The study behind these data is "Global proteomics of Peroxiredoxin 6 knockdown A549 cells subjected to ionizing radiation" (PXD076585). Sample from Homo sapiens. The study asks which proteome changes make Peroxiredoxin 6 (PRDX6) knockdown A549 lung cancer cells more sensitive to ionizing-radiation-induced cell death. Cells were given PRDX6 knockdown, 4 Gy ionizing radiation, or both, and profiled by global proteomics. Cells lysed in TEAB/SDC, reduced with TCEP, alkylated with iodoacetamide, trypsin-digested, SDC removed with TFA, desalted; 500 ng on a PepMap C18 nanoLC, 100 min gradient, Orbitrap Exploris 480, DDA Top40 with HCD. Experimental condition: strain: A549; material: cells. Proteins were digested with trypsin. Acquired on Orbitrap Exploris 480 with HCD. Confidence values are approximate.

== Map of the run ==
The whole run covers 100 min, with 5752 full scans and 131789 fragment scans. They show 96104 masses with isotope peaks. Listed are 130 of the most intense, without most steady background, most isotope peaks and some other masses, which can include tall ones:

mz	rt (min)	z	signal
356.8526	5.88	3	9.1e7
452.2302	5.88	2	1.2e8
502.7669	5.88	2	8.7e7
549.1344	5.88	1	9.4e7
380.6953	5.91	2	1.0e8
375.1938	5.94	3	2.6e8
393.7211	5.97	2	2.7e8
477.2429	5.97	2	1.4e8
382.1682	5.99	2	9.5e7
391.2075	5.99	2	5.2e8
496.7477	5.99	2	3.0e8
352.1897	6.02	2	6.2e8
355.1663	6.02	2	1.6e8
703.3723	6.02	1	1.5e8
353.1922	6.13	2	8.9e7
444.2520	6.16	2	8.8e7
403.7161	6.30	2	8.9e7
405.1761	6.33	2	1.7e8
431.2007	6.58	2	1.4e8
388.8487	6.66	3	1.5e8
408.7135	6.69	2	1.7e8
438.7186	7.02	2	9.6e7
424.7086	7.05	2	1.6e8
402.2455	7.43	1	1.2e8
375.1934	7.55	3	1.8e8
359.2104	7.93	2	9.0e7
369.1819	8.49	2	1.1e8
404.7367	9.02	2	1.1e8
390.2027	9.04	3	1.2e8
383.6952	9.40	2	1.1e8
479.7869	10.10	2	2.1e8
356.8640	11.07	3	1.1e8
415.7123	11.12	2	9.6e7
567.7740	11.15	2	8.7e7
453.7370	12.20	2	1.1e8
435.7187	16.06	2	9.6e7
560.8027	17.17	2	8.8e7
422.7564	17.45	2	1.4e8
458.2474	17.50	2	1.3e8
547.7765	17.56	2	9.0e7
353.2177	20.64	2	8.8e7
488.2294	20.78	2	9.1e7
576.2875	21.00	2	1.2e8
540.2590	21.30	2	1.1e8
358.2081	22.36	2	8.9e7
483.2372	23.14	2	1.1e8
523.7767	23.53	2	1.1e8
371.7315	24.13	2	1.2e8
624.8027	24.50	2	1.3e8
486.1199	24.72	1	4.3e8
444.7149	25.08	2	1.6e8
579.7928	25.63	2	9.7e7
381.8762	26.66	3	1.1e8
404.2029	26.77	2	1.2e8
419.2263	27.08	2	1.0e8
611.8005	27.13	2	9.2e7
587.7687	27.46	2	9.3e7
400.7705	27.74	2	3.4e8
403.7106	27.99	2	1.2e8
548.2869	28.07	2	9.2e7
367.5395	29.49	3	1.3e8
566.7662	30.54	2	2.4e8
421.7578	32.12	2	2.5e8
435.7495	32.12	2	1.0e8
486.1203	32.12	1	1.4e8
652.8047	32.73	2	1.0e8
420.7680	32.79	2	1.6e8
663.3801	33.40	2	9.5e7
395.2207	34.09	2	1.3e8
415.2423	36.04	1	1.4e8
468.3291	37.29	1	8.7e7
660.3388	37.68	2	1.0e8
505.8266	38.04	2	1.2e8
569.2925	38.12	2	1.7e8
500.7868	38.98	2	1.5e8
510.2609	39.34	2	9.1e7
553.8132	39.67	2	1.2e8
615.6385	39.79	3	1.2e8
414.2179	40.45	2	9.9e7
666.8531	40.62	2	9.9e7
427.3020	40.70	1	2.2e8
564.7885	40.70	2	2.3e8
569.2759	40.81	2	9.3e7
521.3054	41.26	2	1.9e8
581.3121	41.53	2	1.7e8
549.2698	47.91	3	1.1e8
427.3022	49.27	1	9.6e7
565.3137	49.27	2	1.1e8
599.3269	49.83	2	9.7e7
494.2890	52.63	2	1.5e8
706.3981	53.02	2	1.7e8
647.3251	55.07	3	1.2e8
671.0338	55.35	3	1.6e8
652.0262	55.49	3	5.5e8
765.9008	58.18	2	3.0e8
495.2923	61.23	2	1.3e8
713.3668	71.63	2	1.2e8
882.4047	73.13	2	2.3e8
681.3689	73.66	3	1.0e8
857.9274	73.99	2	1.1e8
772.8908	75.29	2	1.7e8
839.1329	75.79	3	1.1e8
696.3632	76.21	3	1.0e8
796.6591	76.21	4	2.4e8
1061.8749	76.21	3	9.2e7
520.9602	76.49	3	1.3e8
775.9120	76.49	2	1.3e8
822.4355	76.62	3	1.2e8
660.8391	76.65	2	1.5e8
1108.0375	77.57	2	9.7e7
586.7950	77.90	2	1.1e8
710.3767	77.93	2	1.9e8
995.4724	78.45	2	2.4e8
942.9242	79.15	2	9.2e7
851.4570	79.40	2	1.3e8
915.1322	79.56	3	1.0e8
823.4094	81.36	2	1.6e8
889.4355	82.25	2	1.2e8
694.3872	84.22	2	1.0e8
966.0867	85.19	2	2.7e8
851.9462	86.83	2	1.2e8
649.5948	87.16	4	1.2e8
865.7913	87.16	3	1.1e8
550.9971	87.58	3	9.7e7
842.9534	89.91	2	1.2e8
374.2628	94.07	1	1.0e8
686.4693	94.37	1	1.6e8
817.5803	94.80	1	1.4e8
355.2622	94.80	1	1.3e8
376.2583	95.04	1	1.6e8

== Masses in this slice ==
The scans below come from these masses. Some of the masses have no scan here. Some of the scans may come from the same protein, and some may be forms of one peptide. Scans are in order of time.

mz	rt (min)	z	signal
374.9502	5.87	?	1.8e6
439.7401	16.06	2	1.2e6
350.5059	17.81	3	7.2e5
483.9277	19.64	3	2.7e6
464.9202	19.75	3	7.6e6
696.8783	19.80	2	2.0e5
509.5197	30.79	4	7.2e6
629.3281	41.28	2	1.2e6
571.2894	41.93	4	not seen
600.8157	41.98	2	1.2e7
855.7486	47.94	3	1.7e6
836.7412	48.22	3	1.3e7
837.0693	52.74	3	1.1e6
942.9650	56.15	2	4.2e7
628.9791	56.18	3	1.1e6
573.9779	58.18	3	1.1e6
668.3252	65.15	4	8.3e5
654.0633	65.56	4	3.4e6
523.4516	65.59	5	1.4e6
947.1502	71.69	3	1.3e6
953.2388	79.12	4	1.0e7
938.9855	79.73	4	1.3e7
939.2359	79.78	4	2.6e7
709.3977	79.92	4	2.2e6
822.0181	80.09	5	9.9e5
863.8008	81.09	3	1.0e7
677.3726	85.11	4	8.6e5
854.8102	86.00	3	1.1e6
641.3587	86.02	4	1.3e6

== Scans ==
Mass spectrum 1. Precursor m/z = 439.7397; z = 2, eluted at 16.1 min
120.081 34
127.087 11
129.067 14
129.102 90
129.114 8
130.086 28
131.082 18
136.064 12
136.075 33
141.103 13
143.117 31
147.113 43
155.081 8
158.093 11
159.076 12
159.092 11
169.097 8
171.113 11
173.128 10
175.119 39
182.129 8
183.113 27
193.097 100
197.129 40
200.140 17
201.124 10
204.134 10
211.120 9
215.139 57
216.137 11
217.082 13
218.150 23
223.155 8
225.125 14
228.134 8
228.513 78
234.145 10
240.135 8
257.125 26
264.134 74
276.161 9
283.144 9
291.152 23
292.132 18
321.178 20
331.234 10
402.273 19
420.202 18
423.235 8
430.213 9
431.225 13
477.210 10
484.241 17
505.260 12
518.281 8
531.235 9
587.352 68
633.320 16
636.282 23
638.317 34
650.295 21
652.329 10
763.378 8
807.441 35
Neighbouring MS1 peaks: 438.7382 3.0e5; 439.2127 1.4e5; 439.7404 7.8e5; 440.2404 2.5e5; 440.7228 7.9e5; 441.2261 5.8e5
Assigned peaks:
- b(1), 129.067
- y(1)-H2O, 129.102
- y(1)-NH3, 130.086
- imm Y, 136.075
- y(1), 147.113
- y(2)-H2O, 200.140
- y(2)-NH3, 201.124
- y(2), 218.150
- internal GQA, 257.125
- a(2), 264.134
- b(2), 292.132
- y(3), 331.234
- y(4), 402.273
- precursor-NH3 2+, 431.225
- b(4), 477.210
- y(6), 587.352
Proposed peptide: [+57.0215]-AYGQALAK
How sure: low, 40%
Alternatives: other (low, 60%)
Source protein: Transketolase (TKT, P29401), if the peptide is right

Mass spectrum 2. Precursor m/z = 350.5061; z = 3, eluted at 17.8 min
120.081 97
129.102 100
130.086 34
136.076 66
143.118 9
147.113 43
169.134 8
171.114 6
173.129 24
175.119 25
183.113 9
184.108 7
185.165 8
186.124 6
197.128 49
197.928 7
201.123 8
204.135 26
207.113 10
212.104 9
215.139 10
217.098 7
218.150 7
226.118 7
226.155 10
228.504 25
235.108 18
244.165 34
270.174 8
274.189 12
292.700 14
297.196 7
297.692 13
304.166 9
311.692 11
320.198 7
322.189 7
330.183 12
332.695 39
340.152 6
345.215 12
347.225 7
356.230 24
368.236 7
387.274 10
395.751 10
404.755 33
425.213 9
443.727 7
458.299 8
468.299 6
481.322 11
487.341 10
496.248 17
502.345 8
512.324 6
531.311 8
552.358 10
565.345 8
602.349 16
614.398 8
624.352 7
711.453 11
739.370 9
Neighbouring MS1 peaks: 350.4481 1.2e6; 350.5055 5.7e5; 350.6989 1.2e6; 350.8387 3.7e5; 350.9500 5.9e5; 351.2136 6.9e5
Assigned peaks:
- imm F, 120.081
- imm Y, 136.076
- y(1), 175.119
- y(5)-NH3 2+, 304.166
- y(3), 425.213
- y(7) 2+, 443.727
- y(4), 496.248
- y(5), 624.352
- y(6), 739.370
Proposed peptide: YFDKASYR
How sure: high, 99%
Alternatives: none close
Source protein: Transketolase (TKT, P29401)

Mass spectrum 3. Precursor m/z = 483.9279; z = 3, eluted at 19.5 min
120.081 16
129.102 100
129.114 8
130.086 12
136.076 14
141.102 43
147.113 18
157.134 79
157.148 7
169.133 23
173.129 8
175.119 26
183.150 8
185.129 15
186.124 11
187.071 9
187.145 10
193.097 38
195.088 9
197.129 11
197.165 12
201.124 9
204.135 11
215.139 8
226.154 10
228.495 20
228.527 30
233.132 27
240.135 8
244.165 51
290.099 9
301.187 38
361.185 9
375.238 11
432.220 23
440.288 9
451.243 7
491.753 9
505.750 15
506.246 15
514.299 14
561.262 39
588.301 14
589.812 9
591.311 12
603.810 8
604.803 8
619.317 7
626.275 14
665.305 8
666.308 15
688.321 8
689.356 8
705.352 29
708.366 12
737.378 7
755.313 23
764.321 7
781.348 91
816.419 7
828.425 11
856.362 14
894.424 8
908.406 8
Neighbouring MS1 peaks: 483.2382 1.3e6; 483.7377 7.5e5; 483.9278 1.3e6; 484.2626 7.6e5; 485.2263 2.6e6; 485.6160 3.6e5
Assigned peaks:
- y(1)-H2O, 129.102
- y(1)-NH3, 130.086
- b(2)-H2O 2+, 141.102
- y(1), 147.113
- y(2)-H2O, 226.154
- y(2), 244.165
- y(4), 440.288
- b(9) 2+, 505.750
- b(5), 588.301
- b(11) 2+, 603.810
- b(7), 816.419
Proposed peptide: K[+57.0215]ISSDLDGHPVPK
How sure: very low, 20%
Alternatives: KISSD[+57.0215]LDGHPVPK (very low, 15%); other (medium, 65%)
The site of the modification is ambiguous.
Source protein: Transketolase (TKT, P29401), if the peptide is right

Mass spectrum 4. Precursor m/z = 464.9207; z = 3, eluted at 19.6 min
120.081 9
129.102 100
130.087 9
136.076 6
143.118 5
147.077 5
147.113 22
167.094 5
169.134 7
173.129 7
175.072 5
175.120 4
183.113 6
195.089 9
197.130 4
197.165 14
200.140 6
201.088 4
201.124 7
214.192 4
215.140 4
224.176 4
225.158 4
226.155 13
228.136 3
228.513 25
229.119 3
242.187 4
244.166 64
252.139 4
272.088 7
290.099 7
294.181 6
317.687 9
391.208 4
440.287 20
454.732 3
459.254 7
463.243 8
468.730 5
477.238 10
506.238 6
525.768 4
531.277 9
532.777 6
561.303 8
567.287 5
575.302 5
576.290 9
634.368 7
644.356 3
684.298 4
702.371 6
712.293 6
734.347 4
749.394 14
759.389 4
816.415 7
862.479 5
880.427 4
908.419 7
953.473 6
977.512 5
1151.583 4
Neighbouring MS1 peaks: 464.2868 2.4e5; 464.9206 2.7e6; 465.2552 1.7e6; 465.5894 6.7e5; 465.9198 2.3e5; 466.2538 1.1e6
Assigned peaks:
- y(1)-H2O, 129.102
- y(1)-NH3, 130.087
- internal SS-CO, 147.077
- y(1), 147.113
- internal GH-CO, 167.094
- internal PV-CO, 169.134
- internal IS-CO, 173.129
- internal SS, 175.072
- internal IS-H2O, 183.113
- internal GH, 195.089
- internal PV, 197.130
- internal IS, 201.124
- a(2), 214.192
- b(2)-H2O, 224.176
- b(2)-NH3, 225.158
- y(2)-H2O, 226.155
- internal DL, 229.119
- b(2), 242.187
- y(2), 244.166
- internal SSD-H2O, 272.088
- internal SSD, 290.099
- internal PVP, 294.181
- y(6) 2+, 317.687
- internal GHPV, 391.208
- y(4), 440.287
- b(9)-NH3 2+, 468.730
- b(9) 2+, 477.238
- b(10) 2+, 525.768
- b(5), 531.277
- y(10) 2+, 532.777
- y(11)-H2O 2+, 567.287
- b(11) 2+, 575.302
- y(11) 2+, 576.290
- y(6), 634.368
- b(6), 644.356
- y(7), 749.394
- b(7), 759.389
- b(8), 816.415
- y(8), 862.479
- b(9), 953.473
- y(9), 977.512
- y(11), 1151.583
Proposed peptide: KISSDLDGHPVPK
How sure: high, 99%
Alternatives: none close
Source protein: Transketolase (TKT, P29401)

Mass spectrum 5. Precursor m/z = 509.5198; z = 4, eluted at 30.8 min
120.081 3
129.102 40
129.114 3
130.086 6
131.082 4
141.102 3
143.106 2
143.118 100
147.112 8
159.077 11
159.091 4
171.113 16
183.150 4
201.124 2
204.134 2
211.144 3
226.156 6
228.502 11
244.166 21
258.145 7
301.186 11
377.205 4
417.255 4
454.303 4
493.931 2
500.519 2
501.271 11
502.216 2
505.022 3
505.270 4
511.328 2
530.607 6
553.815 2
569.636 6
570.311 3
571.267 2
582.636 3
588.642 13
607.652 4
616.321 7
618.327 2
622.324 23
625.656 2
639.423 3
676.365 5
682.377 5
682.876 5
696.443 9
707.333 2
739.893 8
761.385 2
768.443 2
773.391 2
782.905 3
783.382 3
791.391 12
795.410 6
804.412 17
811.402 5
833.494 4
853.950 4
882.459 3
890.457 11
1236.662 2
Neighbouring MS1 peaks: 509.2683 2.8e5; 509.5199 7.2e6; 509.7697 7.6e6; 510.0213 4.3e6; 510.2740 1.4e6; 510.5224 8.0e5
Assigned peaks:
- y(1)-H2O, 129.102
- y(1)-NH3, 130.086
- internal TG-CO, 131.082
- a(2), 143.118
- y(1), 147.112
- internal TG, 159.077
- imm W, 159.091
- b(2), 171.113
- internal PL-CO, 183.150
- internal PL, 211.144
- y(2)-H2O, 226.156
- y(2), 244.166
- internal KE, 258.145
- y(7) 2+, 417.255
- y(4), 454.303
- internal EDKE, 502.216
- precursor-H2O 4+, 505.022
- precursor-NH3 4+, 505.270
- y(9) 2+, 553.815
- y(14) 3+, 569.636
- y(15) 3+, 588.642
- y(10) 2+, 618.327
- y(16) 3+, 622.324
- y(5), 639.423
- y(11) 2+, 682.377
- y(11) 2+ 13C, 682.876
- y(6), 696.443
- y(12) 2+, 739.893
- b(8)-NH3, 783.382
- b(14) 2+, 791.391
- y(13)-H2O 2+, 795.410
- y(13) 2+, 804.412
- y(7), 833.494
- y(14) 2+, 853.950
- y(15) 2+, 882.459
Proposed peptide: GITGVEDKESWHGK[+57.0215]PLPK
How sure: medium, 70%
Alternatives: other (very low, 30%)
Source protein: Transketolase (TKT, P29401), if the peptide is right

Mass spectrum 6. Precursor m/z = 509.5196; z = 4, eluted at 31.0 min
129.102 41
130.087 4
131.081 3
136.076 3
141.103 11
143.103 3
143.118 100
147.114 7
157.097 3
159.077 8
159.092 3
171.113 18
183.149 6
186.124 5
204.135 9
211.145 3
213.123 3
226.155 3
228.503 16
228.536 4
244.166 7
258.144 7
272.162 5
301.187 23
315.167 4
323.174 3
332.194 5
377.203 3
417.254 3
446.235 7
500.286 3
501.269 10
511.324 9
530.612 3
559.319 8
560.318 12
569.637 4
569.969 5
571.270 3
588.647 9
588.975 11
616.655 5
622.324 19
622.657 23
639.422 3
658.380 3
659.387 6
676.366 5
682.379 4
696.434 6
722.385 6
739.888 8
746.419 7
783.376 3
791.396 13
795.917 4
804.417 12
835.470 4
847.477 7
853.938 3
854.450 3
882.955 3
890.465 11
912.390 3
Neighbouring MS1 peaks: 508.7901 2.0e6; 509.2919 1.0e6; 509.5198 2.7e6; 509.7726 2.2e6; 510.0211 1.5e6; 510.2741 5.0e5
Assigned peaks:
- y(1)-H2O, 129.102
- y(1)-NH3, 130.087
- internal TG-CO, 131.081
- a(2), 143.118
- y(1), 147.114
- internal GV, 157.097
- internal TG, 159.077
- imm W, 159.092
- b(2), 171.113
- internal PL-CO, 183.149
- internal PL, 211.145
- y(2)-H2O, 226.155
- y(2), 244.166
- internal KE, 258.144
- b(3), 272.162
- y(7) 2+, 417.254
- y(14) 3+, 569.637
- y(14) 3+ 13C, 569.969
- y(15) 3+, 588.647
- y(16) 3+, 622.324
- y(16) 3+ 13C, 622.657
- y(5), 639.422
- y(11) 2+, 682.379
- y(6), 696.434
- y(12) 2+, 739.888
- b(14) 2+, 791.396
- y(13) 2+, 804.417
- y(14) 2+, 853.938
Proposed peptide: GITGVEDKESWHGK[+57.0215]PLPK
How sure: very low, 25%
Alternatives: other (medium, 75%)
Source protein: Transketolase (TKT, P29401), if the peptide is right

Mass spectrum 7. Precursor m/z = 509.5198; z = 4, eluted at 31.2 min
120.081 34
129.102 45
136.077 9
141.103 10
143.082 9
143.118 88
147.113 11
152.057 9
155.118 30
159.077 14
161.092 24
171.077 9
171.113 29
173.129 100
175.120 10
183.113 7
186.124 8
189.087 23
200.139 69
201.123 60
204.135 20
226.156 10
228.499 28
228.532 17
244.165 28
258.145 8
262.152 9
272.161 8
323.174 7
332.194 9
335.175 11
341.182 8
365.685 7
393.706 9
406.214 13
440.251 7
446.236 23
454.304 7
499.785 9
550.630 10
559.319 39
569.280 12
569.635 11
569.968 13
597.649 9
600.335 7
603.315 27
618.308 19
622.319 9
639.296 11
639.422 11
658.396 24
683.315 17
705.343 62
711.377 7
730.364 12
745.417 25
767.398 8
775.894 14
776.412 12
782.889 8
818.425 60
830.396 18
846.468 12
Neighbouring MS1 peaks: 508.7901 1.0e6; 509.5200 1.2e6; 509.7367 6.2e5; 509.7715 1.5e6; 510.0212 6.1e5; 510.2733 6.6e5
Assigned peaks:
- y(1)-H2O, 129.102
- a(2), 143.118
- y(1), 147.113
- b(2), 171.113
- y(2)-H2O, 226.156
- y(2), 244.165
- b(3), 272.161
- y(4), 454.304
- y(14) 3+, 569.635
- y(14) 3+ 13C, 569.968
- y(16) 3+, 622.319
- y(6), 639.422
- y(12) 2+, 711.377
Proposed peptide: GITGVE[+57.0215]DKESWHGKPLPK
How sure: very low, 15%
Alternatives: GITGVEDK[+57.0215]ESWHGKPLPK (very low, 10%); GITGVEDKESWH[+57.0215]GKPLPK (very low, 5%); other (medium, 70%)
The site of the modification is ambiguous.
Source protein: Transketolase (TKT, P29401), if the peptide is right

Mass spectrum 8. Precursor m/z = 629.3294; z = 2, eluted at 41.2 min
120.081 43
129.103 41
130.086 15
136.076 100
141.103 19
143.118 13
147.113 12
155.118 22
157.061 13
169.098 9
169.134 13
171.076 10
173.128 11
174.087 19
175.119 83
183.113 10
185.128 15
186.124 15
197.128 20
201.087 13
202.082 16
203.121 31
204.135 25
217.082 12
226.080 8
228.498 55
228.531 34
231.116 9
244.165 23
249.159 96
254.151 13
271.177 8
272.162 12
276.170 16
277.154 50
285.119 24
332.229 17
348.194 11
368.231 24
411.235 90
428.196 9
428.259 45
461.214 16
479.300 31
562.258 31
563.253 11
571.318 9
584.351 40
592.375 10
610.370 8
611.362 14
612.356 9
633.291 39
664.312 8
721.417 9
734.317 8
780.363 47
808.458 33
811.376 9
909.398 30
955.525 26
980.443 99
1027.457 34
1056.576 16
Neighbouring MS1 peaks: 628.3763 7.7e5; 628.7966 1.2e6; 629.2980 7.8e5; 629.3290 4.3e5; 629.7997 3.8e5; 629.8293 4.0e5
Assigned peaks:
- imm F, 120.081
- y(1)-H2O, 129.103
- y(1)-NH3, 130.086
- y(1), 147.113
- a(2), 174.087
- b(2), 202.082
- b(3)-H2O, 285.119
- y(2), 332.229
- y(3), 479.300
- y(4), 592.375
- y(5), 721.417
- y(6), 808.458
- b(8)-NH3, 909.398
- y(7), 955.525
- y(8), 1056.576
Proposed peptide: NSTFSEIFK[+57.0215]K
How sure: medium, 75%
Alternatives: other (very low, 25%)
Source protein: Transketolase (TKT, P29401), if the peptide is right

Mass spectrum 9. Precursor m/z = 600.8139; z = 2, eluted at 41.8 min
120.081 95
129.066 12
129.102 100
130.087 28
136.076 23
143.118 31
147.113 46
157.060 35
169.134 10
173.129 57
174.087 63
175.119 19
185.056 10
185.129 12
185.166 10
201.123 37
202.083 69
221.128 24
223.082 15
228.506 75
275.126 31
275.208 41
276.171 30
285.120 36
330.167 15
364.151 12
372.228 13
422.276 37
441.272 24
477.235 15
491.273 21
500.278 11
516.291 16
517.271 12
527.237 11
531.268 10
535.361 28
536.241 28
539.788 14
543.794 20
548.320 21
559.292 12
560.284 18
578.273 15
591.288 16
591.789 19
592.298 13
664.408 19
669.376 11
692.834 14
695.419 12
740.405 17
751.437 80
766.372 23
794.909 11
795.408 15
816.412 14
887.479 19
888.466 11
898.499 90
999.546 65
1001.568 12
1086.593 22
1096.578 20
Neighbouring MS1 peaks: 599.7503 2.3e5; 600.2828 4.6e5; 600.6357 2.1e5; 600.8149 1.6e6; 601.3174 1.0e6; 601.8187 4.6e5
Assigned peaks:
- imm F, 120.081
- y(1)-H2O, 129.102
- y(1)-NH3, 130.087
- y(1), 147.113
- a(2), 174.087
- b(2)-NH3, 185.056
- b(2), 202.083
- y(2), 275.208
- internal FK, 276.171
- b(3)-H2O, 285.120
- internal SEI, 330.167
- internal FSE, 364.151
- y(3), 422.276
- internal FSEI, 477.235
- y(8)-H2O 2+, 491.273
- y(8) 2+, 500.278
- y(4), 535.361
- y(9) 2+, 543.794
- precursor-NH3 2+, 592.298
- y(5), 664.408
- y(6), 751.437
- y(7), 898.499
- y(8), 999.546
- y(9), 1086.593
Proposed peptide: NSTFSEIFKK
How sure: high, 99%
Alternatives: none close
Source protein: Transketolase (TKT, P29401)

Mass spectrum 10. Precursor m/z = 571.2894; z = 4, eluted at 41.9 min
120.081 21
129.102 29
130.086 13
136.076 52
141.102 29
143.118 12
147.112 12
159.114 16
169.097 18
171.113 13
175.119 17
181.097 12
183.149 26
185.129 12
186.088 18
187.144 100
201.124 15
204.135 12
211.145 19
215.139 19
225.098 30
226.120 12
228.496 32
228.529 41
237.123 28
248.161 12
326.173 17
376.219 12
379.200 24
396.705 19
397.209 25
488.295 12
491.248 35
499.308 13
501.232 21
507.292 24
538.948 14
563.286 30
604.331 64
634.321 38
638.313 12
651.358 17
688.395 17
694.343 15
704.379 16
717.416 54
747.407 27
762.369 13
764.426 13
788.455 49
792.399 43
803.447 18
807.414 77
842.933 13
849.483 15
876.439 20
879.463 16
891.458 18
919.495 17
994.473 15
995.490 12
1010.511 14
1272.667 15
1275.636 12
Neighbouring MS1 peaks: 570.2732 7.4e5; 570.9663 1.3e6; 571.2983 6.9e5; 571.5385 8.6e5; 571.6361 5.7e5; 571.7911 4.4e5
Assigned peaks:
- imm Y, 136.076
- a(2), 143.118
- b(2), 171.113
- y(1), 175.119
- y(3), 488.295
- b(5), 501.232
- internal PAPLQ, 507.292
- y(9) 2+, 638.313
- y(4), 651.358
- y(12) 2+, 807.414
- y(13) 2+, 842.933
- b(9), 879.463
- y(14) 2+, 891.458
- y(7), 1010.511
- y(9), 1275.636
Proposed peptide: LGQSDPAPLQHQMDIYQK[+57.0215]R
How sure: medium, 75%
Alternatives: other (very low, 25%)
Source protein: Transketolase (TKT, P29401), if the peptide is right

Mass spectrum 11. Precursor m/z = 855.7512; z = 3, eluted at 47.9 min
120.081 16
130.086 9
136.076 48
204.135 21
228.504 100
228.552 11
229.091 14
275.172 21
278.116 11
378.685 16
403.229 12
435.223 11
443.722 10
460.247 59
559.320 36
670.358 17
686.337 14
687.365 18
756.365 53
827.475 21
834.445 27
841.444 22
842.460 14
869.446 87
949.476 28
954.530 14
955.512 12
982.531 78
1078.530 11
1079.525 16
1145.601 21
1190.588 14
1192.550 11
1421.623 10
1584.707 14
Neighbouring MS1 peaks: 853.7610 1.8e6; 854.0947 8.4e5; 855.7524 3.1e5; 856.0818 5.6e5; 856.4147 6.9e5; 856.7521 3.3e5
Assigned peaks: no ion series assigned
Proposed peptide: no peptide assigned

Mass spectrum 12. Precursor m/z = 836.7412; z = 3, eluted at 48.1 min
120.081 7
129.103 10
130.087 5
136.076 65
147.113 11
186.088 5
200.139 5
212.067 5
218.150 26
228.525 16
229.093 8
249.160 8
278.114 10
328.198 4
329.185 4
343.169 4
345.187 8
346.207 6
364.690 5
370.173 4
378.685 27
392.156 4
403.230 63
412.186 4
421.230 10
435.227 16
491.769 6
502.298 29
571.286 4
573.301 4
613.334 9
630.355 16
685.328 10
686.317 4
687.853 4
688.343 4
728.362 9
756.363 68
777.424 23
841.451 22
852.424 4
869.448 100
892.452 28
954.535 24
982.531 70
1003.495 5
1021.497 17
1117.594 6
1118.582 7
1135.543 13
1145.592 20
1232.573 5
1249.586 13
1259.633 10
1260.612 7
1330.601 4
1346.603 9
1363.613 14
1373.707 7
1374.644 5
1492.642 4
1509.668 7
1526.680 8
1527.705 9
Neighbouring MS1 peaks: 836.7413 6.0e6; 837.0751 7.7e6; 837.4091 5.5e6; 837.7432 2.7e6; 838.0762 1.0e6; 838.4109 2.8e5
Assigned peaks:
- imm F, 120.081
- y(1)-H2O, 129.103
- y(1)-NH3, 130.087
- imm Y, 136.076
- y(1), 147.113
- internal NA, 186.088
- y(2)-H2O, 200.139
- y(2), 218.150
- internal NN, 229.093
- internal YN, 278.114
- y(3)-H2O, 328.198
- y(3)-NH3, 329.185
- b(6) 2+, 343.169
- b(3), 345.187
- y(3), 346.207
- b(7)-NH3 2+, 370.173
- b(7) 2+, 378.685
- internal YNN, 392.156
- y(4), 403.230
- internal PENA, 412.186
- b(8) 2+, 435.227
- b(9) 2+, 491.769
- y(5), 502.298
- b(5), 571.286
- b(10) 2+, 573.301
- y(6)-NH3, 613.334
- y(6), 630.355
- b(6), 685.328
- b(7), 756.363
- y(7), 777.424
- a(8), 841.451
- b(8)-NH3, 852.424
- b(8), 869.448
- y(8), 892.452
- a(9), 954.535
- b(9), 982.531
- y(9)-H2O, 1003.495
- y(9), 1021.497
- a(10), 1117.594
- y(10), 1135.543
- b(10), 1145.592
- y(11), 1249.586
- b(11), 1259.633
- y(12)-NH3, 1346.603
- y(12), 1363.613
- y(13)-NH3, 1509.668
- y(13), 1526.680
Proposed peptide: TSRPENAIIYNNNEDFQVGQAK
How sure: high, 99%
Alternatives: none close
Source protein: Transketolase (TKT, P29401)

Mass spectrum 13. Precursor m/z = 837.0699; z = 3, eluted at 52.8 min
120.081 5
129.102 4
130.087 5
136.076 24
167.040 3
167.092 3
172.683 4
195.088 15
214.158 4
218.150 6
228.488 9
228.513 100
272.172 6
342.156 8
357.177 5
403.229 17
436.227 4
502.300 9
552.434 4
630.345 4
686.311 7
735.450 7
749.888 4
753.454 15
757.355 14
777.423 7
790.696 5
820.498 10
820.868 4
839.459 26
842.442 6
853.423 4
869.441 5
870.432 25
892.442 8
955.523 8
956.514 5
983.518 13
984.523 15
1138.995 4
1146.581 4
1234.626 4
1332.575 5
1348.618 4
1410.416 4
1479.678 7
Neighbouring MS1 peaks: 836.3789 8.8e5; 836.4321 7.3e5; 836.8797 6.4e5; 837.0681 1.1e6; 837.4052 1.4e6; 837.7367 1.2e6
Against scan 12, this peptide measures about 0.99 Da heavier. Recurring here: that scan's y(2), y(4), y(5), y(7) and y(8). Shifted by that mass: that scan's b(6) to 686.311, b(7) to 757.355, b(8) to 870.432, b(9) to 983.518, b(10) to 1146.581.
Assigned peaks:
- imm F, 120.081
- y(1)-H2O, 129.102
- y(1)-NH3, 130.087
- imm Y, 136.076
- y(2), 218.150
- y(4), 403.229
- y(5), 502.300
- b(6), 686.311
- b(7), 757.355
- y(7), 777.423
- a(8), 842.442
- b(8), 870.432
- y(8), 892.442
- a(9), 955.523
- b(9), 983.518
- b(9) 13C, 984.523
- b(10), 1146.581
Proposed peptide: TSRPEN[+0.9840]AIIYNNNEDFQVGQAK
How sure: fairly high, 90%
Alternatives: none close
Source protein: Transketolase (TKT, P29401)

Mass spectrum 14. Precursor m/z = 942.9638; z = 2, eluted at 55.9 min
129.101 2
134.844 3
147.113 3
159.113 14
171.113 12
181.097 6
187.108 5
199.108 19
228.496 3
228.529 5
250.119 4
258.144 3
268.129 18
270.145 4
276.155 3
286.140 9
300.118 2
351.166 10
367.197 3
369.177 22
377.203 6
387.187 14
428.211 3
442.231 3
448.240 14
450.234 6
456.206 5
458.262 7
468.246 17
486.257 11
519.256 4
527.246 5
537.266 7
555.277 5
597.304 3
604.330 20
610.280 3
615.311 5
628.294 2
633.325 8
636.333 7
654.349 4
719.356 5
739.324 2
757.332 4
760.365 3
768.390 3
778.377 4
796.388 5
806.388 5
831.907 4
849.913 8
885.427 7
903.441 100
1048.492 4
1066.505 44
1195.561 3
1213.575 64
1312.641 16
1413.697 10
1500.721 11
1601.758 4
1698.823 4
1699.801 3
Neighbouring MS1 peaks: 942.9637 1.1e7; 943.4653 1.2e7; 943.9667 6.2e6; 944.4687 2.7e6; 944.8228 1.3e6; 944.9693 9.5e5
Assigned peaks:
- y(1)-H2O, 129.101
- y(1), 147.113
- a(2), 159.113
- internal VA, 171.113
- internal PT-H2O, 181.097
- b(2), 187.108
- internal PT, 199.108
- y(2)-H2O, 258.144
- internal PTS-H2O, 268.129
- y(2), 276.155
- internal PTS, 286.140
- internal PSD, 300.118
- b(4)-H2O, 367.197
- y(3), 377.203
- internal PTST, 387.187
- y(4), 448.240
- internal PSDGV, 456.206
- internal PTSTV, 486.257
- internal PSDGVA, 527.246
- b(6)-H2O, 555.277
- y(6), 604.330
- internal PTSTVF, 633.325
- b(7)-H2O, 654.349
- y(7), 719.356
- y(8), 806.388
- y(16) 2+, 849.913
- y(9)-H2O, 885.427
- y(9), 903.441
- y(10)-H2O, 1048.492
- y(10), 1066.505
- y(11)-H2O, 1195.561
- y(11), 1213.575
- y(12), 1312.641
- y(13), 1413.697
- y(14), 1500.721
- y(15), 1601.758
- y(16), 1698.823
Proposed peptide: SVPTSTVFYPSDGVATEK
How sure: high, 99%
Alternatives: none close
Source protein: Transketolase (TKT, P29401)

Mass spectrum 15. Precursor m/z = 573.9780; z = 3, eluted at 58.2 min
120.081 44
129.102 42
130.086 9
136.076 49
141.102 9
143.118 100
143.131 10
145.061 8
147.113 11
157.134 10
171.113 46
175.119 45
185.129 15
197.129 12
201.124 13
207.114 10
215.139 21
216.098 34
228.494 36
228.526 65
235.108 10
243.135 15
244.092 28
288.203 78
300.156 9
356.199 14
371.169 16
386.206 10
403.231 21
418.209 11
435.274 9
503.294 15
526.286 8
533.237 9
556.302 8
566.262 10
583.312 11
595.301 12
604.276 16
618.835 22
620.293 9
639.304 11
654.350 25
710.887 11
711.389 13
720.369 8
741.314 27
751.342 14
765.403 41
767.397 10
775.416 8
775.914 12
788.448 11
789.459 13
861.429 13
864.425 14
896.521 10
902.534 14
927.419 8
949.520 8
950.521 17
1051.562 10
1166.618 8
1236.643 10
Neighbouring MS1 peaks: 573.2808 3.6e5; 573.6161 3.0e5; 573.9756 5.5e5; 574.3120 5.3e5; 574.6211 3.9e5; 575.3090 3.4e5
Assigned peaks:
- imm F, 120.081
- a(2), 143.118
- internal LA-CO, 157.134
- b(2), 171.113
- y(1), 175.119
- internal LA, 185.129
- internal EL-CO, 215.139
- internal NT, 216.098
- internal EL, 243.135
- y(2), 288.203
- b(3), 300.156
- y(3), 435.274
- y(8) 2+, 526.286
- y(9) 2+, 583.312
- y(4), 595.301
- y(10) 2+, 618.835
- y(11) 2+, 654.350
- y(12) 2+, 710.887
- y(12) 2+ 13C, 711.389
- y(6), 765.403
- y(13) 2+, 775.416
- y(13) 2+ 13C, 775.914
- y(7), 950.521
- y(8), 1051.562
- y(10), 1236.643
Proposed peptide: AVELAANTK[+57.0215]GIC[+57.0215]FIR
How sure: medium, 75%
Alternatives: other (very low, 25%)
Source protein: Transketolase (TKT, P29401), if the peptide is right

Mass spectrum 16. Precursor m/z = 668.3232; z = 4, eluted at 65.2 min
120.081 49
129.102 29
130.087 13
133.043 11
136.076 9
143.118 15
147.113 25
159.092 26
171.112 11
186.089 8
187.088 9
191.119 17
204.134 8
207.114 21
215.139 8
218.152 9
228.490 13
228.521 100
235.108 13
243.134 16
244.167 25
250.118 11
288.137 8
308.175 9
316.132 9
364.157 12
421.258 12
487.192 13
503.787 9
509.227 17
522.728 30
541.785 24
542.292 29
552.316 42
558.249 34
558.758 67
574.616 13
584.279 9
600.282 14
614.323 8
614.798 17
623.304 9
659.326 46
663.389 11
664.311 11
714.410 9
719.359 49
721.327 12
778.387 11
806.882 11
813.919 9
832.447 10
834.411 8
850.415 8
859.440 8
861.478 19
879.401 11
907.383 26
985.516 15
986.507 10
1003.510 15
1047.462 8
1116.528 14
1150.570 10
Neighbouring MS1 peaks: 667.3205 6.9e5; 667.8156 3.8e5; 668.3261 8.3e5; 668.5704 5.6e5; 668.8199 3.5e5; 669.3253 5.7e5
Assigned peaks:
- imm F, 120.081
- y(1)-H2O, 129.102
- y(1)-NH3, 130.087
- imm C(cam), 133.043
- y(1), 147.113
- imm W, 159.092
- b(8) 2+, 522.728
- b(9) 2+, 558.249
- b(10) 2+, 614.798
- b(13) 2+, 778.387
- b(14) 2+, 806.882
- y(14) 2+, 813.919
- y(6), 834.411
- a(7), 879.401
- b(7), 907.383
Proposed peptide: RC[+57.0215]EAFGWHAIIVDGHSVEE[+57.0215]LC[+57.0215]K
How sure: very low, 15%
Alternatives: RC[+57.0215]EAFGWHAIIVDGHSVE[+57.0215]ELC[+57.0215]K (very low, 15%); other (medium, 70%)
The site of the modification is ambiguous.
Source protein: Transketolase (TKT, P29401), if the peptide is right

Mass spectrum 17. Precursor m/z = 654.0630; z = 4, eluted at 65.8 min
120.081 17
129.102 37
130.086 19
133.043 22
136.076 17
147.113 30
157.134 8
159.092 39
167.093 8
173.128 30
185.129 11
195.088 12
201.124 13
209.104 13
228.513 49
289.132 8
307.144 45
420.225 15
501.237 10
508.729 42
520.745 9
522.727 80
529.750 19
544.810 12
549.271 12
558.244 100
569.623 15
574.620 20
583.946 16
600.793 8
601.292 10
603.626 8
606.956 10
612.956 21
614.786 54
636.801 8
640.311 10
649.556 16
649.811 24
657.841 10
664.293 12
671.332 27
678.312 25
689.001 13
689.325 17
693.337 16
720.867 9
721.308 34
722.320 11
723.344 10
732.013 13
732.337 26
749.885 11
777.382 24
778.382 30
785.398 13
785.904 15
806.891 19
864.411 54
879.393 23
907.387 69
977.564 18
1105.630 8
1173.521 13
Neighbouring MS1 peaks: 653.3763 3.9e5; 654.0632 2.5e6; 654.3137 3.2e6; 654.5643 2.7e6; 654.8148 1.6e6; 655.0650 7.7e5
Assigned peaks:
- imm F, 120.081
- y(1)-H2O, 129.102
- y(1)-NH3, 130.086
- imm C(cam), 133.043
- y(1), 147.113
- internal AI-CO, 157.134
- imm W, 159.092
- internal GH-CO, 167.093
- internal AI, 185.129
- internal GH, 195.088
- internal HA, 209.104
- y(2)-H2O, 289.132
- y(2), 307.144
- y(3), 420.225
- y(8) 2+, 501.237
- y(9)-H2O 2+, 520.745
- b(8) 2+, 522.727
- y(9) 2+, 529.750
- y(4), 549.271
- b(9) 2+, 558.244
- y(15) 3+, 569.623
- b(15) 3+, 583.946
- b(16) 3+, 612.956
- b(10) 2+, 614.786
- y(11) 2+, 636.801
- precursor-H2O 4+, 649.556
- precursor-NH3 4+, 649.811
- b(5), 664.293
- b(11) 2+, 671.332
- y(5), 678.312
- b(18) 3+, 689.001
- y(12) 2+, 693.337
- b(12) 2+, 720.867
- b(6), 721.308
- y(19) 3+, 723.344
- b(19) 3+, 732.013
- y(13) 2+, 749.885
- y(6), 777.382
- b(13) 2+, 778.382
- y(14) 2+, 785.398
- y(14) 2+ 13C, 785.904
- b(14) 2+, 806.891
- y(7), 864.411
- a(7), 879.393
- b(7), 907.387
- y(10), 1173.521
Proposed peptide: RC[+57.0215]EAFGWHAIIVDGHSVEELC[+57.0215]K
How sure: high, 99%
Alternatives: none close
Source protein: Transketolase (TKT, P29401)

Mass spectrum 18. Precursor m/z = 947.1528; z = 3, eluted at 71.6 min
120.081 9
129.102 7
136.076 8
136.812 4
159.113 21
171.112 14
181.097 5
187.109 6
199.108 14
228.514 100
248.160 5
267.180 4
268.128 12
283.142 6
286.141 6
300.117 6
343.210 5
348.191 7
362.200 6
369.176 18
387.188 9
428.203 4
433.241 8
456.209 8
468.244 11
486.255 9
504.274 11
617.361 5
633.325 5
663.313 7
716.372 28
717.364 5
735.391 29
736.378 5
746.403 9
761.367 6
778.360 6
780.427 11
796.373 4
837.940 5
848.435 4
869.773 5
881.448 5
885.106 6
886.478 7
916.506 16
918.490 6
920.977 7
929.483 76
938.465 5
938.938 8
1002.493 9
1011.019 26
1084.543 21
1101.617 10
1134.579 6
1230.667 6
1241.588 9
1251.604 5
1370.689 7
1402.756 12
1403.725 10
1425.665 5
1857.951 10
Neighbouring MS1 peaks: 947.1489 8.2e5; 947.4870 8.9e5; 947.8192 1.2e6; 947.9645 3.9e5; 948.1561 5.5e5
Against scan 14, this peptide measures about 954.52 Da heavier. Shared peaks include scan 14's b(2). Moved by the same mass: scan 14's y(1) to 1101.617 (y(10) here), y(2) to 1230.667 (y(11) here), y(4) to 1402.756 (y(13) here), y(9) to 1857.951 (y(18) here).
Assigned peaks:
- imm F, 120.081
- y(1)-H2O, 129.102
- imm Y, 136.076
- a(2), 159.113
- b(2), 187.109
- y(2), 248.160
- internal PTS-H2O, 268.128
- internal PTS, 286.141
- internal PSD, 300.117
- internal TVF, 348.191
- y(3), 362.200
- internal PTST, 387.188
- y(4), 433.241
- internal PSDGV, 456.209
- internal PTSTV, 486.255
- y(5), 504.274
- y(6), 617.361
- internal PTSTVF, 633.325
- y(7), 746.403
- y(9), 916.506
- y(18)-NH3 2+, 920.977
- y(18) 2+, 929.483
- y(19)-NH3 2+, 1002.493
- y(19) 2+, 1011.019
- y(20) 2+, 1084.543
- y(10), 1101.617
- y(11), 1230.667
- y(13), 1402.756
- y(18), 1857.951
Proposed peptide: SVPTSTVFYPSDGVATEK[+57.0215]AVELAANTK
How sure: fairly high, 85%
Alternatives: other (very low, 15%)
Source protein: Transketolase (TKT, P29401)

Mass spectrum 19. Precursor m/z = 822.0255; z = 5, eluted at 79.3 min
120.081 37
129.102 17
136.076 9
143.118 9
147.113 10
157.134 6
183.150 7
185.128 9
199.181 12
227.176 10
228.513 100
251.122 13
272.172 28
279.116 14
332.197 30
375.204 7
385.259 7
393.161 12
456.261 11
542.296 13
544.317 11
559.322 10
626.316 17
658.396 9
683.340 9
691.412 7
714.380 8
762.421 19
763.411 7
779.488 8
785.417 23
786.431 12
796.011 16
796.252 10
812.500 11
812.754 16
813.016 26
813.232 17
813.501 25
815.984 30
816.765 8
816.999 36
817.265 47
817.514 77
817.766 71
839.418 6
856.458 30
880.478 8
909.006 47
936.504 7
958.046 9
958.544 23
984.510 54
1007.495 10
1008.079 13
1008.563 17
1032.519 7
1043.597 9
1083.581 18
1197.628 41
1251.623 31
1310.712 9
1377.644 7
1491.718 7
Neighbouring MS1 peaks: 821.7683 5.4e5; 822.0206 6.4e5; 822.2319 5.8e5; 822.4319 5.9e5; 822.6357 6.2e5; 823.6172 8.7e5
Assigned peaks:
- imm Y, 136.076
- a(2), 199.181
- b(2), 227.176
- y(2), 272.172
- y(15) 3+, 544.317
- y(15) 2+, 815.984
- y(17) 2+, 909.006
- y(18) 2+, 958.544
- y(19) 2+, 1008.079
- y(20) 2+, 1043.597
- b(12), 1377.644
Proposed peptide: ILTVEDHYYEGGIGEAVSSAVVGEPGITVTHLAVN[+0.9840]RVPR
How sure: low, 45%
Alternatives: other (low, 55%)
Source protein: Transketolase (TKT, P29401), if the peptide is right

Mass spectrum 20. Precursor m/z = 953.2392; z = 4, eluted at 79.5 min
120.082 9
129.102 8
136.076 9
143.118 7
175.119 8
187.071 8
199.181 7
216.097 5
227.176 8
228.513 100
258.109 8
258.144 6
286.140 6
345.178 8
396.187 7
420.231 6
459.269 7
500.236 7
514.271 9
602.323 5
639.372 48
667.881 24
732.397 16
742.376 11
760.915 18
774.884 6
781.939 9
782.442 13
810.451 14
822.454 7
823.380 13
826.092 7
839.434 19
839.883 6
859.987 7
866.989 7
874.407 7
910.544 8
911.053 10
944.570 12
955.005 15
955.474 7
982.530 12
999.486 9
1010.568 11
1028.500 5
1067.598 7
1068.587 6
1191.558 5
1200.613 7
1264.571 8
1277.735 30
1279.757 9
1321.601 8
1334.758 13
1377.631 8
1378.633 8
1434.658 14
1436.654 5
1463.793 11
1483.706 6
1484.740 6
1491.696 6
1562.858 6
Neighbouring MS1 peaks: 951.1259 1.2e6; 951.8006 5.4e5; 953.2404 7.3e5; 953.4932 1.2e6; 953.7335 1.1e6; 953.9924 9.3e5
Assigned peaks:
- imm Y, 136.076
- y(1), 175.119
- a(2), 199.181
- b(2), 227.176
- internal GEA, 258.109
- internal AVS, 258.144
- internal VGE, 286.140
- internal AVSS, 345.178
- y(4), 459.269
- y(12) 2+, 639.372
- y(14) 2+, 732.397
- y(15) 2+, 781.939
- y(15) 2+ 13C, 782.442
- y(7), 810.451
- y(16)-H2O 2+, 822.454
- y(17) 2+, 866.989
- y(9), 1010.568
- b(8), 1028.500
- b(9), 1191.558
- y(12), 1277.735
- b(11), 1377.631
- b(11) 13C, 1378.633
- b(12), 1434.658
- y(14), 1463.793
- y(15), 1562.858
Proposed peptide: ILTVEDH[+57.0215]YYEGGIGEAVSSAVVGEPGITVTHLAVNR
How sure: very low, 15%
Alternatives: ILTVED[+57.0215]HYYEGGIGEAVSSAVVGEPGITVTHLAVNR (very low, 10%); ILTVE[+57.0215]DHYYEGGIGEAVSSAVVGEPGITVTHLAVNR (very low, 10%); other (medium, 65%)
The site of the modification is ambiguous.
Source protein: Transketolase (TKT, P29401), if the peptide is right

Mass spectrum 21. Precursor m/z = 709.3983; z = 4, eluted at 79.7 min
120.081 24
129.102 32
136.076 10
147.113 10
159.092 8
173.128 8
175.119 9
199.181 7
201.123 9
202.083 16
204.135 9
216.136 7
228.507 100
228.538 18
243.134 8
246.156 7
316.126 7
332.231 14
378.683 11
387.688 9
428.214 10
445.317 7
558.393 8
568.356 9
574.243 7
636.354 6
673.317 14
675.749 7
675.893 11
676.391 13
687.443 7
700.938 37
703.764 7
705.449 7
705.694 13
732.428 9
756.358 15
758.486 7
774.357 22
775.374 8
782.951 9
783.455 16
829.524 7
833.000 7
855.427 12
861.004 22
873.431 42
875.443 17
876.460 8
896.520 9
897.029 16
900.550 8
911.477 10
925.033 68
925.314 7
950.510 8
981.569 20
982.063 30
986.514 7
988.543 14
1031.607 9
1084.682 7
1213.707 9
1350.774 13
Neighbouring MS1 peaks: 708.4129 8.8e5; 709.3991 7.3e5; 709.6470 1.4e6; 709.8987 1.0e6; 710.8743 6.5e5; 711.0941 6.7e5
Assigned peaks:
- y(1)-H2O, 129.102
- y(1), 147.113
- internal VT-CO, 173.128
- internal VT, 201.123
- b(2), 216.136
- internal EL, 243.134
- y(2), 332.231
- b(7)-H2O 2+, 378.683
- b(7) 2+, 387.688
- b(8)-H2O 2+, 428.214
- y(3), 445.317
- y(4), 558.393
- b(5), 574.243
- b(6), 673.317
- y(12) 2+, 675.893
- y(12) 2+ 13C, 676.391
- y(5), 687.443
- y(13) 2+, 732.428
- b(7)-H2O, 756.358
- y(6), 758.486
- b(7), 774.357
- y(14) 2+, 782.951
- y(14) 2+ 13C, 783.455
- y(7), 829.524
- b(8)-H2O, 855.427
- y(16) 2+, 861.004
- b(8), 873.431
- y(17) 2+, 896.520
- y(17) 2+ 13C, 897.029
- y(8), 900.550
- b(18) 2+, 911.477
- y(18) 2+, 925.033
- y(19) 2+, 981.569
- y(19) 2+ 13C, 982.063
- b(9), 986.514
- y(10), 1084.682
- y(11), 1213.707
- y(12), 1350.774
Proposed peptide: SKDDQVTVIGAGVTLHEALAAAELLK[+57.0215]K
How sure: medium, 75%
Alternatives: other (very low, 25%)
Source protein: Transketolase (TKT, P29401), if the peptide is right

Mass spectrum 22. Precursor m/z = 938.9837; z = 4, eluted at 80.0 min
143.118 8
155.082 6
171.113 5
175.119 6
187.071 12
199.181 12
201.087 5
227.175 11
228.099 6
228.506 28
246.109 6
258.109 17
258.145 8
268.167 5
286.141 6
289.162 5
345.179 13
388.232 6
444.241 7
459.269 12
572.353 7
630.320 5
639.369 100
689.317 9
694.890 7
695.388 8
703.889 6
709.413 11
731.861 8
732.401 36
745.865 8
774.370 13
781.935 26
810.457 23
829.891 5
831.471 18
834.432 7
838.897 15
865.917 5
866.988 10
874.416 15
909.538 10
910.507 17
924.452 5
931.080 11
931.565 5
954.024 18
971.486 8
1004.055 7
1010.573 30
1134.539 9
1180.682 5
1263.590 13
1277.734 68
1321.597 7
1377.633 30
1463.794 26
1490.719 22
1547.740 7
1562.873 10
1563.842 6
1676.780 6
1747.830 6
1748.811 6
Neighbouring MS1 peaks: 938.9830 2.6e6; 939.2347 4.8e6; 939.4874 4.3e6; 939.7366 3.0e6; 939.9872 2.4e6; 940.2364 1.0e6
Assigned peaks:
- internal GI-CO, 143.118
- internal PG, 155.082
- internal GI, 171.113
- y(1), 175.119
- internal EG, 187.071
- a(2), 199.181
- internal EA, 201.087
- b(2), 227.175
- internal SSA-H2O, 228.099
- internal SSA, 246.109
- internal GEA, 258.109
- internal AVS, 258.145
- internal PGI, 268.167
- internal VGE, 286.141
- y(2), 289.162
- internal AVSS, 345.179
- y(3), 388.232
- y(4), 459.269
- y(5), 572.353
- y(12) 2+, 639.369
- b(12) 2+, 689.317
- y(13)-H2O 2+, 694.890
- y(13)-NH3 2+, 695.388
- y(13) 2+, 703.889
- y(6), 709.413
- y(14) 2+, 732.401
- b(13) 2+, 745.865
- b(14) 2+, 774.370
- y(15) 2+, 781.935
- y(7), 810.457
- b(15)-H2O 2+, 829.891
- y(16) 2+, 831.471
- b(15) 2+, 838.897
- y(17) 2+, 866.988
- b(16) 2+, 874.416
- y(8), 909.538
- y(18) 2+, 910.507
- y(19) 2+, 954.024
- b(8), 971.486
- y(9), 1010.573
- b(9), 1134.539
- y(11), 1180.682
- b(10), 1263.590
- y(12), 1277.734
- b(12), 1377.633
- y(14), 1463.794
- b(13), 1490.719
- b(14), 1547.740
- y(15), 1562.873
- b(15), 1676.780
- b(16), 1747.830
Proposed peptide: ILTVEDHYYEGGIGEAVSSAVVGEPGITVTHLAVNR
How sure: high, 99%
Alternatives: none close
Source protein: Transketolase (TKT, P29401)

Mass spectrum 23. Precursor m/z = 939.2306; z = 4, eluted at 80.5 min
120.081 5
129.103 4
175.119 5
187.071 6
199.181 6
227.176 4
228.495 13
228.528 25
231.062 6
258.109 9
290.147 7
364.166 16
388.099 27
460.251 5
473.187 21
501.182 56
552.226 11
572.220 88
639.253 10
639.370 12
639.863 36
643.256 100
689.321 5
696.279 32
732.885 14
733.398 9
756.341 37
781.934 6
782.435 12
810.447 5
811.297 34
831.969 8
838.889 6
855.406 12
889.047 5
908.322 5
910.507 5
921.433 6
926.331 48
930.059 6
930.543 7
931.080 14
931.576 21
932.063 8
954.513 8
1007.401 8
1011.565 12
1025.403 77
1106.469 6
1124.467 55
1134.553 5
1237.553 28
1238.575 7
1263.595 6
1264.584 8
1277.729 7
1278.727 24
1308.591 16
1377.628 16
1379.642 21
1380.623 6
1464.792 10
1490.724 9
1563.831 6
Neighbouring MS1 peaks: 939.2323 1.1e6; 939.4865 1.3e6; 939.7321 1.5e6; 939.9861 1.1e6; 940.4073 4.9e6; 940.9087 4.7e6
Relative to scan 22, the neutral mass is about 0.99 Da heavier. The peaks in common include that scan's b(2), b(9), b(10), b(12), b(12) 2+, b(13), b(15) 2+ and y(1). Shifted by that mass: that scan's y(2) to 290.147, y(4) to 460.251, y(8) to 910.507, y(9) to 1011.565, y(12) to 1278.727.
Assigned peaks:
- y(1), 175.119
- a(2), 199.181
- b(2), 227.176
- y(2), 290.147
- y(4), 460.251
- y(12) 2+, 639.863
- b(12) 2+, 689.321
- y(14) 2+, 732.885
- y(15) 2+, 782.435
- y(16) 2+, 831.969
- b(15) 2+, 838.889
- y(8), 910.507
- y(19) 2+, 954.513
- y(9), 1011.565
- b(9), 1134.553
- b(24) 2+, 1238.575
- b(10), 1263.595
- y(12), 1278.727
- b(12), 1377.628
- y(14), 1464.792
- b(13), 1490.724
- y(15), 1563.831
Proposed peptide: ILTVEDHYYEGGIGEAVSSAVVGEPGITVTHLAVN[+0.9840]R
How sure: fairly high, 90%
Alternatives: none close
Source protein: Transketolase (TKT, P29401)

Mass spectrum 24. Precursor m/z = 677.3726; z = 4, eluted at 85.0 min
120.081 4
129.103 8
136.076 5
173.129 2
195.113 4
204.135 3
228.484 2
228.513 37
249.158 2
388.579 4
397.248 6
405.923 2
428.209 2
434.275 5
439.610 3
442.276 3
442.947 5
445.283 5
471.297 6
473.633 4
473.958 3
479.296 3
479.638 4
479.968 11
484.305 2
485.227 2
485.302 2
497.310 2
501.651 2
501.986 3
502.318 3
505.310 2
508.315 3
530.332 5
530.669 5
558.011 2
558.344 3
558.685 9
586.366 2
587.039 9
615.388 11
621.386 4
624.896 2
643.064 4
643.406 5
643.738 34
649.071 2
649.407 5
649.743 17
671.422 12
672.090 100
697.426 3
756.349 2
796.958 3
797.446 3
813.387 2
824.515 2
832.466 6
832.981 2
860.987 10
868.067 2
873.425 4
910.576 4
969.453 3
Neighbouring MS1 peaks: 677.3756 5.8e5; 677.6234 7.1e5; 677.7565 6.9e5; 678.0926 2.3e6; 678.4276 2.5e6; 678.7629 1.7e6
Assigned peaks:
- y(1)-H2O, 129.103
- b(8)-H2O 2+, 428.209
- y(4)-H2O, 484.305
- y(4)-NH3, 485.302
- y(4), 502.318
- y(7)-H2O, 697.426
- b(7)-H2O, 756.349
- y(15) 2+, 796.958
- y(16) 2+, 832.466
- y(17) 2+, 860.987
- b(8), 873.425
Proposed peptide: SKDDQVTVIGAGVTLH[+57.0215]EALAAAELLK
How sure: very low, 20%
Alternatives: SKDDQVTVIGAGVTLHE[+57.0215]ALAAAELLK (very low, 15%); other (medium, 65%)
The site of the modification is ambiguous.
Source protein: Transketolase (TKT, P29401), if the peptide is right

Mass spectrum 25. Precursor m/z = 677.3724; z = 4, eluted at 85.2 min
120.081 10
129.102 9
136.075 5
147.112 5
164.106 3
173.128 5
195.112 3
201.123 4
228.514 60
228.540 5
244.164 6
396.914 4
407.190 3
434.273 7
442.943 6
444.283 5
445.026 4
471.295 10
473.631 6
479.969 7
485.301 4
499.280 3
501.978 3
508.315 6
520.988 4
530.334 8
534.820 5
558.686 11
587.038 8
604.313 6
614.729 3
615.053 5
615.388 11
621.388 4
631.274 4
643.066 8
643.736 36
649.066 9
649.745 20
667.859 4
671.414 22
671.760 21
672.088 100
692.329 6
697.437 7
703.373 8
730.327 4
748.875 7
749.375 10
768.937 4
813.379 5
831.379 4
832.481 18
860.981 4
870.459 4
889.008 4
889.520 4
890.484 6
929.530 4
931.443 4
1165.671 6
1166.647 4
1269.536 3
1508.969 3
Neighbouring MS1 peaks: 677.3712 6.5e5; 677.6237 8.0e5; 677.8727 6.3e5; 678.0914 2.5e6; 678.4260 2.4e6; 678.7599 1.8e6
Assigned peaks:
- y(1)-H2O, 129.102
- y(1), 147.112
- b(7)-H2O 2+, 407.190
- y(4)-NH3, 485.301
- b(5), 631.274
- y(7)-H2O, 697.437
- b(6), 730.327
- b(7)-H2O, 813.379
- b(7), 831.379
- y(17) 2+, 832.481
- y(18) 2+, 889.008
- y(19)-H2O 2+, 929.530
- y(11), 1165.671
Proposed peptide: SK[+57.0215]DDQVTVIGAGVTLHEALAAAELLK
How sure: very low, 15%
Alternatives: SKD[+57.0215]DQVTVIGAGVTLHEALAAAELLK (very low, 5%); SKDD[+57.0215]QVTVIGAGVTLHEALAAAELLK (very low, 5%); [+57.0215]-SKDDQVTVIGAGVTLHEALAAAELLK (very low, 5%); other (medium, 70%)
The site of the modification is ambiguous.
Source protein: Transketolase (TKT, P29401), if the peptide is right

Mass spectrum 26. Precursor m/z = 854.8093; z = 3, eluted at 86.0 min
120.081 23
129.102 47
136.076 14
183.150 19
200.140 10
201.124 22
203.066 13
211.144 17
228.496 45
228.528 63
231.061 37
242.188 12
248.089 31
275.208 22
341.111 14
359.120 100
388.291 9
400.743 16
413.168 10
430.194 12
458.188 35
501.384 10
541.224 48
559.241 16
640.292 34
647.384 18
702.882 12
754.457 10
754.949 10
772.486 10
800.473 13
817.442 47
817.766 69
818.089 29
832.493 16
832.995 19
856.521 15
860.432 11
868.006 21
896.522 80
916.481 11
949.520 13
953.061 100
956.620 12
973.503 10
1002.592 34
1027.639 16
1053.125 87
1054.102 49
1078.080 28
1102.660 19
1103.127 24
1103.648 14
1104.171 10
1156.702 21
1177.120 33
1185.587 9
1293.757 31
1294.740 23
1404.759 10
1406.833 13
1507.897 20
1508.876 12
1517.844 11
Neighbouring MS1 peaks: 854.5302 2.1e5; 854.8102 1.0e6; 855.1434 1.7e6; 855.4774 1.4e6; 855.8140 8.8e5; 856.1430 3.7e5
Assigned peaks:
- y(1)-H2O, 129.102
- internal VT, 201.124
- a(2), 203.066
- b(2), 231.061
- internal LK, 242.188
- y(2), 275.208
- b(3)-H2O, 341.111
- b(3), 359.120
- y(3), 388.291
- a(4), 430.194
- b(4), 458.188
- y(4), 501.384
- b(5)-H2O, 541.224
- b(5), 559.241
- b(6)-H2O, 640.292
- y(12) 2+, 647.384
- y(14) 2+, 754.457
- y(7), 772.486
- y(16) 2+, 832.493
- y(16) 2+ 13C, 832.995
- b(17) 2+, 860.432
- y(17) 2+, 868.006
- y(18) 2+, 896.522
- y(19) 2+, 953.061
- y(9), 956.620
- y(20) 2+, 1002.592
- y(10), 1027.639
- y(21) 2+, 1053.125
- y(22) 2+, 1102.660
- y(11), 1156.702
- y(12), 1293.757
- y(13), 1406.833
- y(14), 1507.897
Proposed peptide: DDQVTVIGAGVTLHEALAAAELLKK
How sure: high, 99%
Alternatives: none close
Source protein: Transketolase (TKT, P29401)

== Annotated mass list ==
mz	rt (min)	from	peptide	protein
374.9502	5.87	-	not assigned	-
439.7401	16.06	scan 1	[+57.0215]-AYGQALAK (only a guess)	TKT, if the peptide is right
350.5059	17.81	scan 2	YFDKASYR	TKT
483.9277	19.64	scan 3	K[+57.0215]ISSDLDGHPVPK (only a guess)	TKT, if the peptide is right
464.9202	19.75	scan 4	KISSDLDGHPVPK	TKT
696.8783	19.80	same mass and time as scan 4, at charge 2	KISSDLDGHPVPK	TKT
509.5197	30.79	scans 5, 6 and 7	GITGVEDKESWHGK[+57.0215]PLPK (uncertain)	TKT, if the peptide is right
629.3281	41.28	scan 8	NSTFSEIFK[+57.0215]K (uncertain)	TKT, if the peptide is right
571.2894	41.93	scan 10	LGQSDPAPLQHQMDIYQK[+57.0215]R (uncertain)	TKT, if the peptide is right
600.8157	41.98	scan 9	NSTFSEIFKK	TKT
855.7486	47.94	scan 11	not assigned	-
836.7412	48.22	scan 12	TSRPENAIIYNNNEDFQVGQAK	TKT
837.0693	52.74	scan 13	TSRPEN[+0.9840]AIIYNNNEDFQVGQAK	TKT
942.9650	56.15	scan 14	SVPTSTVFYPSDGVATEK	TKT
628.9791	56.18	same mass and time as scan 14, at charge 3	SVPTSTVFYPSDGVATEK	TKT
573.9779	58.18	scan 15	AVELAANTK[+57.0215]GIC[+57.0215]FIR (uncertain)	TKT, if the peptide is right
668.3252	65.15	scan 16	RC[+57.0215]EAFGWHAIIVDGHSVEE[+57.0215]LC[+57.0215]K (only a guess)	TKT, if the peptide is right
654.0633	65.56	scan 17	RC[+57.0215]EAFGWHAIIVDGHSVEELC[+57.0215]K	TKT
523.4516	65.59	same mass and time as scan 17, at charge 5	RC[+57.0215]EAFGWHAIIVDGHSVEELC[+57.0215]K	TKT
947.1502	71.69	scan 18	SVPTSTVFYPSDGVATEK[+57.0215]AVELAANTK	TKT
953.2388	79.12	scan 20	ILTVEDH[+57.0215]YYEGGIGEAVSSAVVGEPGITVTHLAVNR (only a guess)	TKT, if the peptide is right
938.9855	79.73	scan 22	ILTVEDHYYEGGIGEAVSSAVVGEPGITVTHLAVNR	TKT
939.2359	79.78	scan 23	ILTVEDHYYEGGIGEAVSSAVVGEPGITVTHLAVN[+0.9840]R	TKT
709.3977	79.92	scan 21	SKDDQVTVIGAGVTLHEALAAAELLK[+57.0215]K (uncertain)	TKT, if the peptide is right
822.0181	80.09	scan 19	ILTVEDHYYEGGIGEAVSSAVVGEPGITVTHLAVN[+0.9840]RVPR (only a guess)	TKT, if the peptide is right
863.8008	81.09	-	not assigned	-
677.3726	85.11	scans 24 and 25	SKDDQVTVIGAGVTLH[+57.0215]EALAAAELLK (only a guess)	TKT, if the peptide is right
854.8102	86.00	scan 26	DDQVTVIGAGVTLHEALAAAELLKK	TKT
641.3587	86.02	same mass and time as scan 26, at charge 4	DDQVTVIGAGVTLHEALAAAELLKK	TKT

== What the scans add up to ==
- Scans 2, 4, 9, 12, 13, 14, 17, 18, 22, 23 and 26: 9 peptides of Transketolase (TKT, P29401). These scans cover residues 102-114, 141-148, 205-226, 344-353, 439-465, 472-493, 500-524 and 556-591 of its 623 residues. Scans 1, 3, 5, 6, 7, 8, 10, 15, 16, 19, 20, 21, 24 and 25 may belong here too.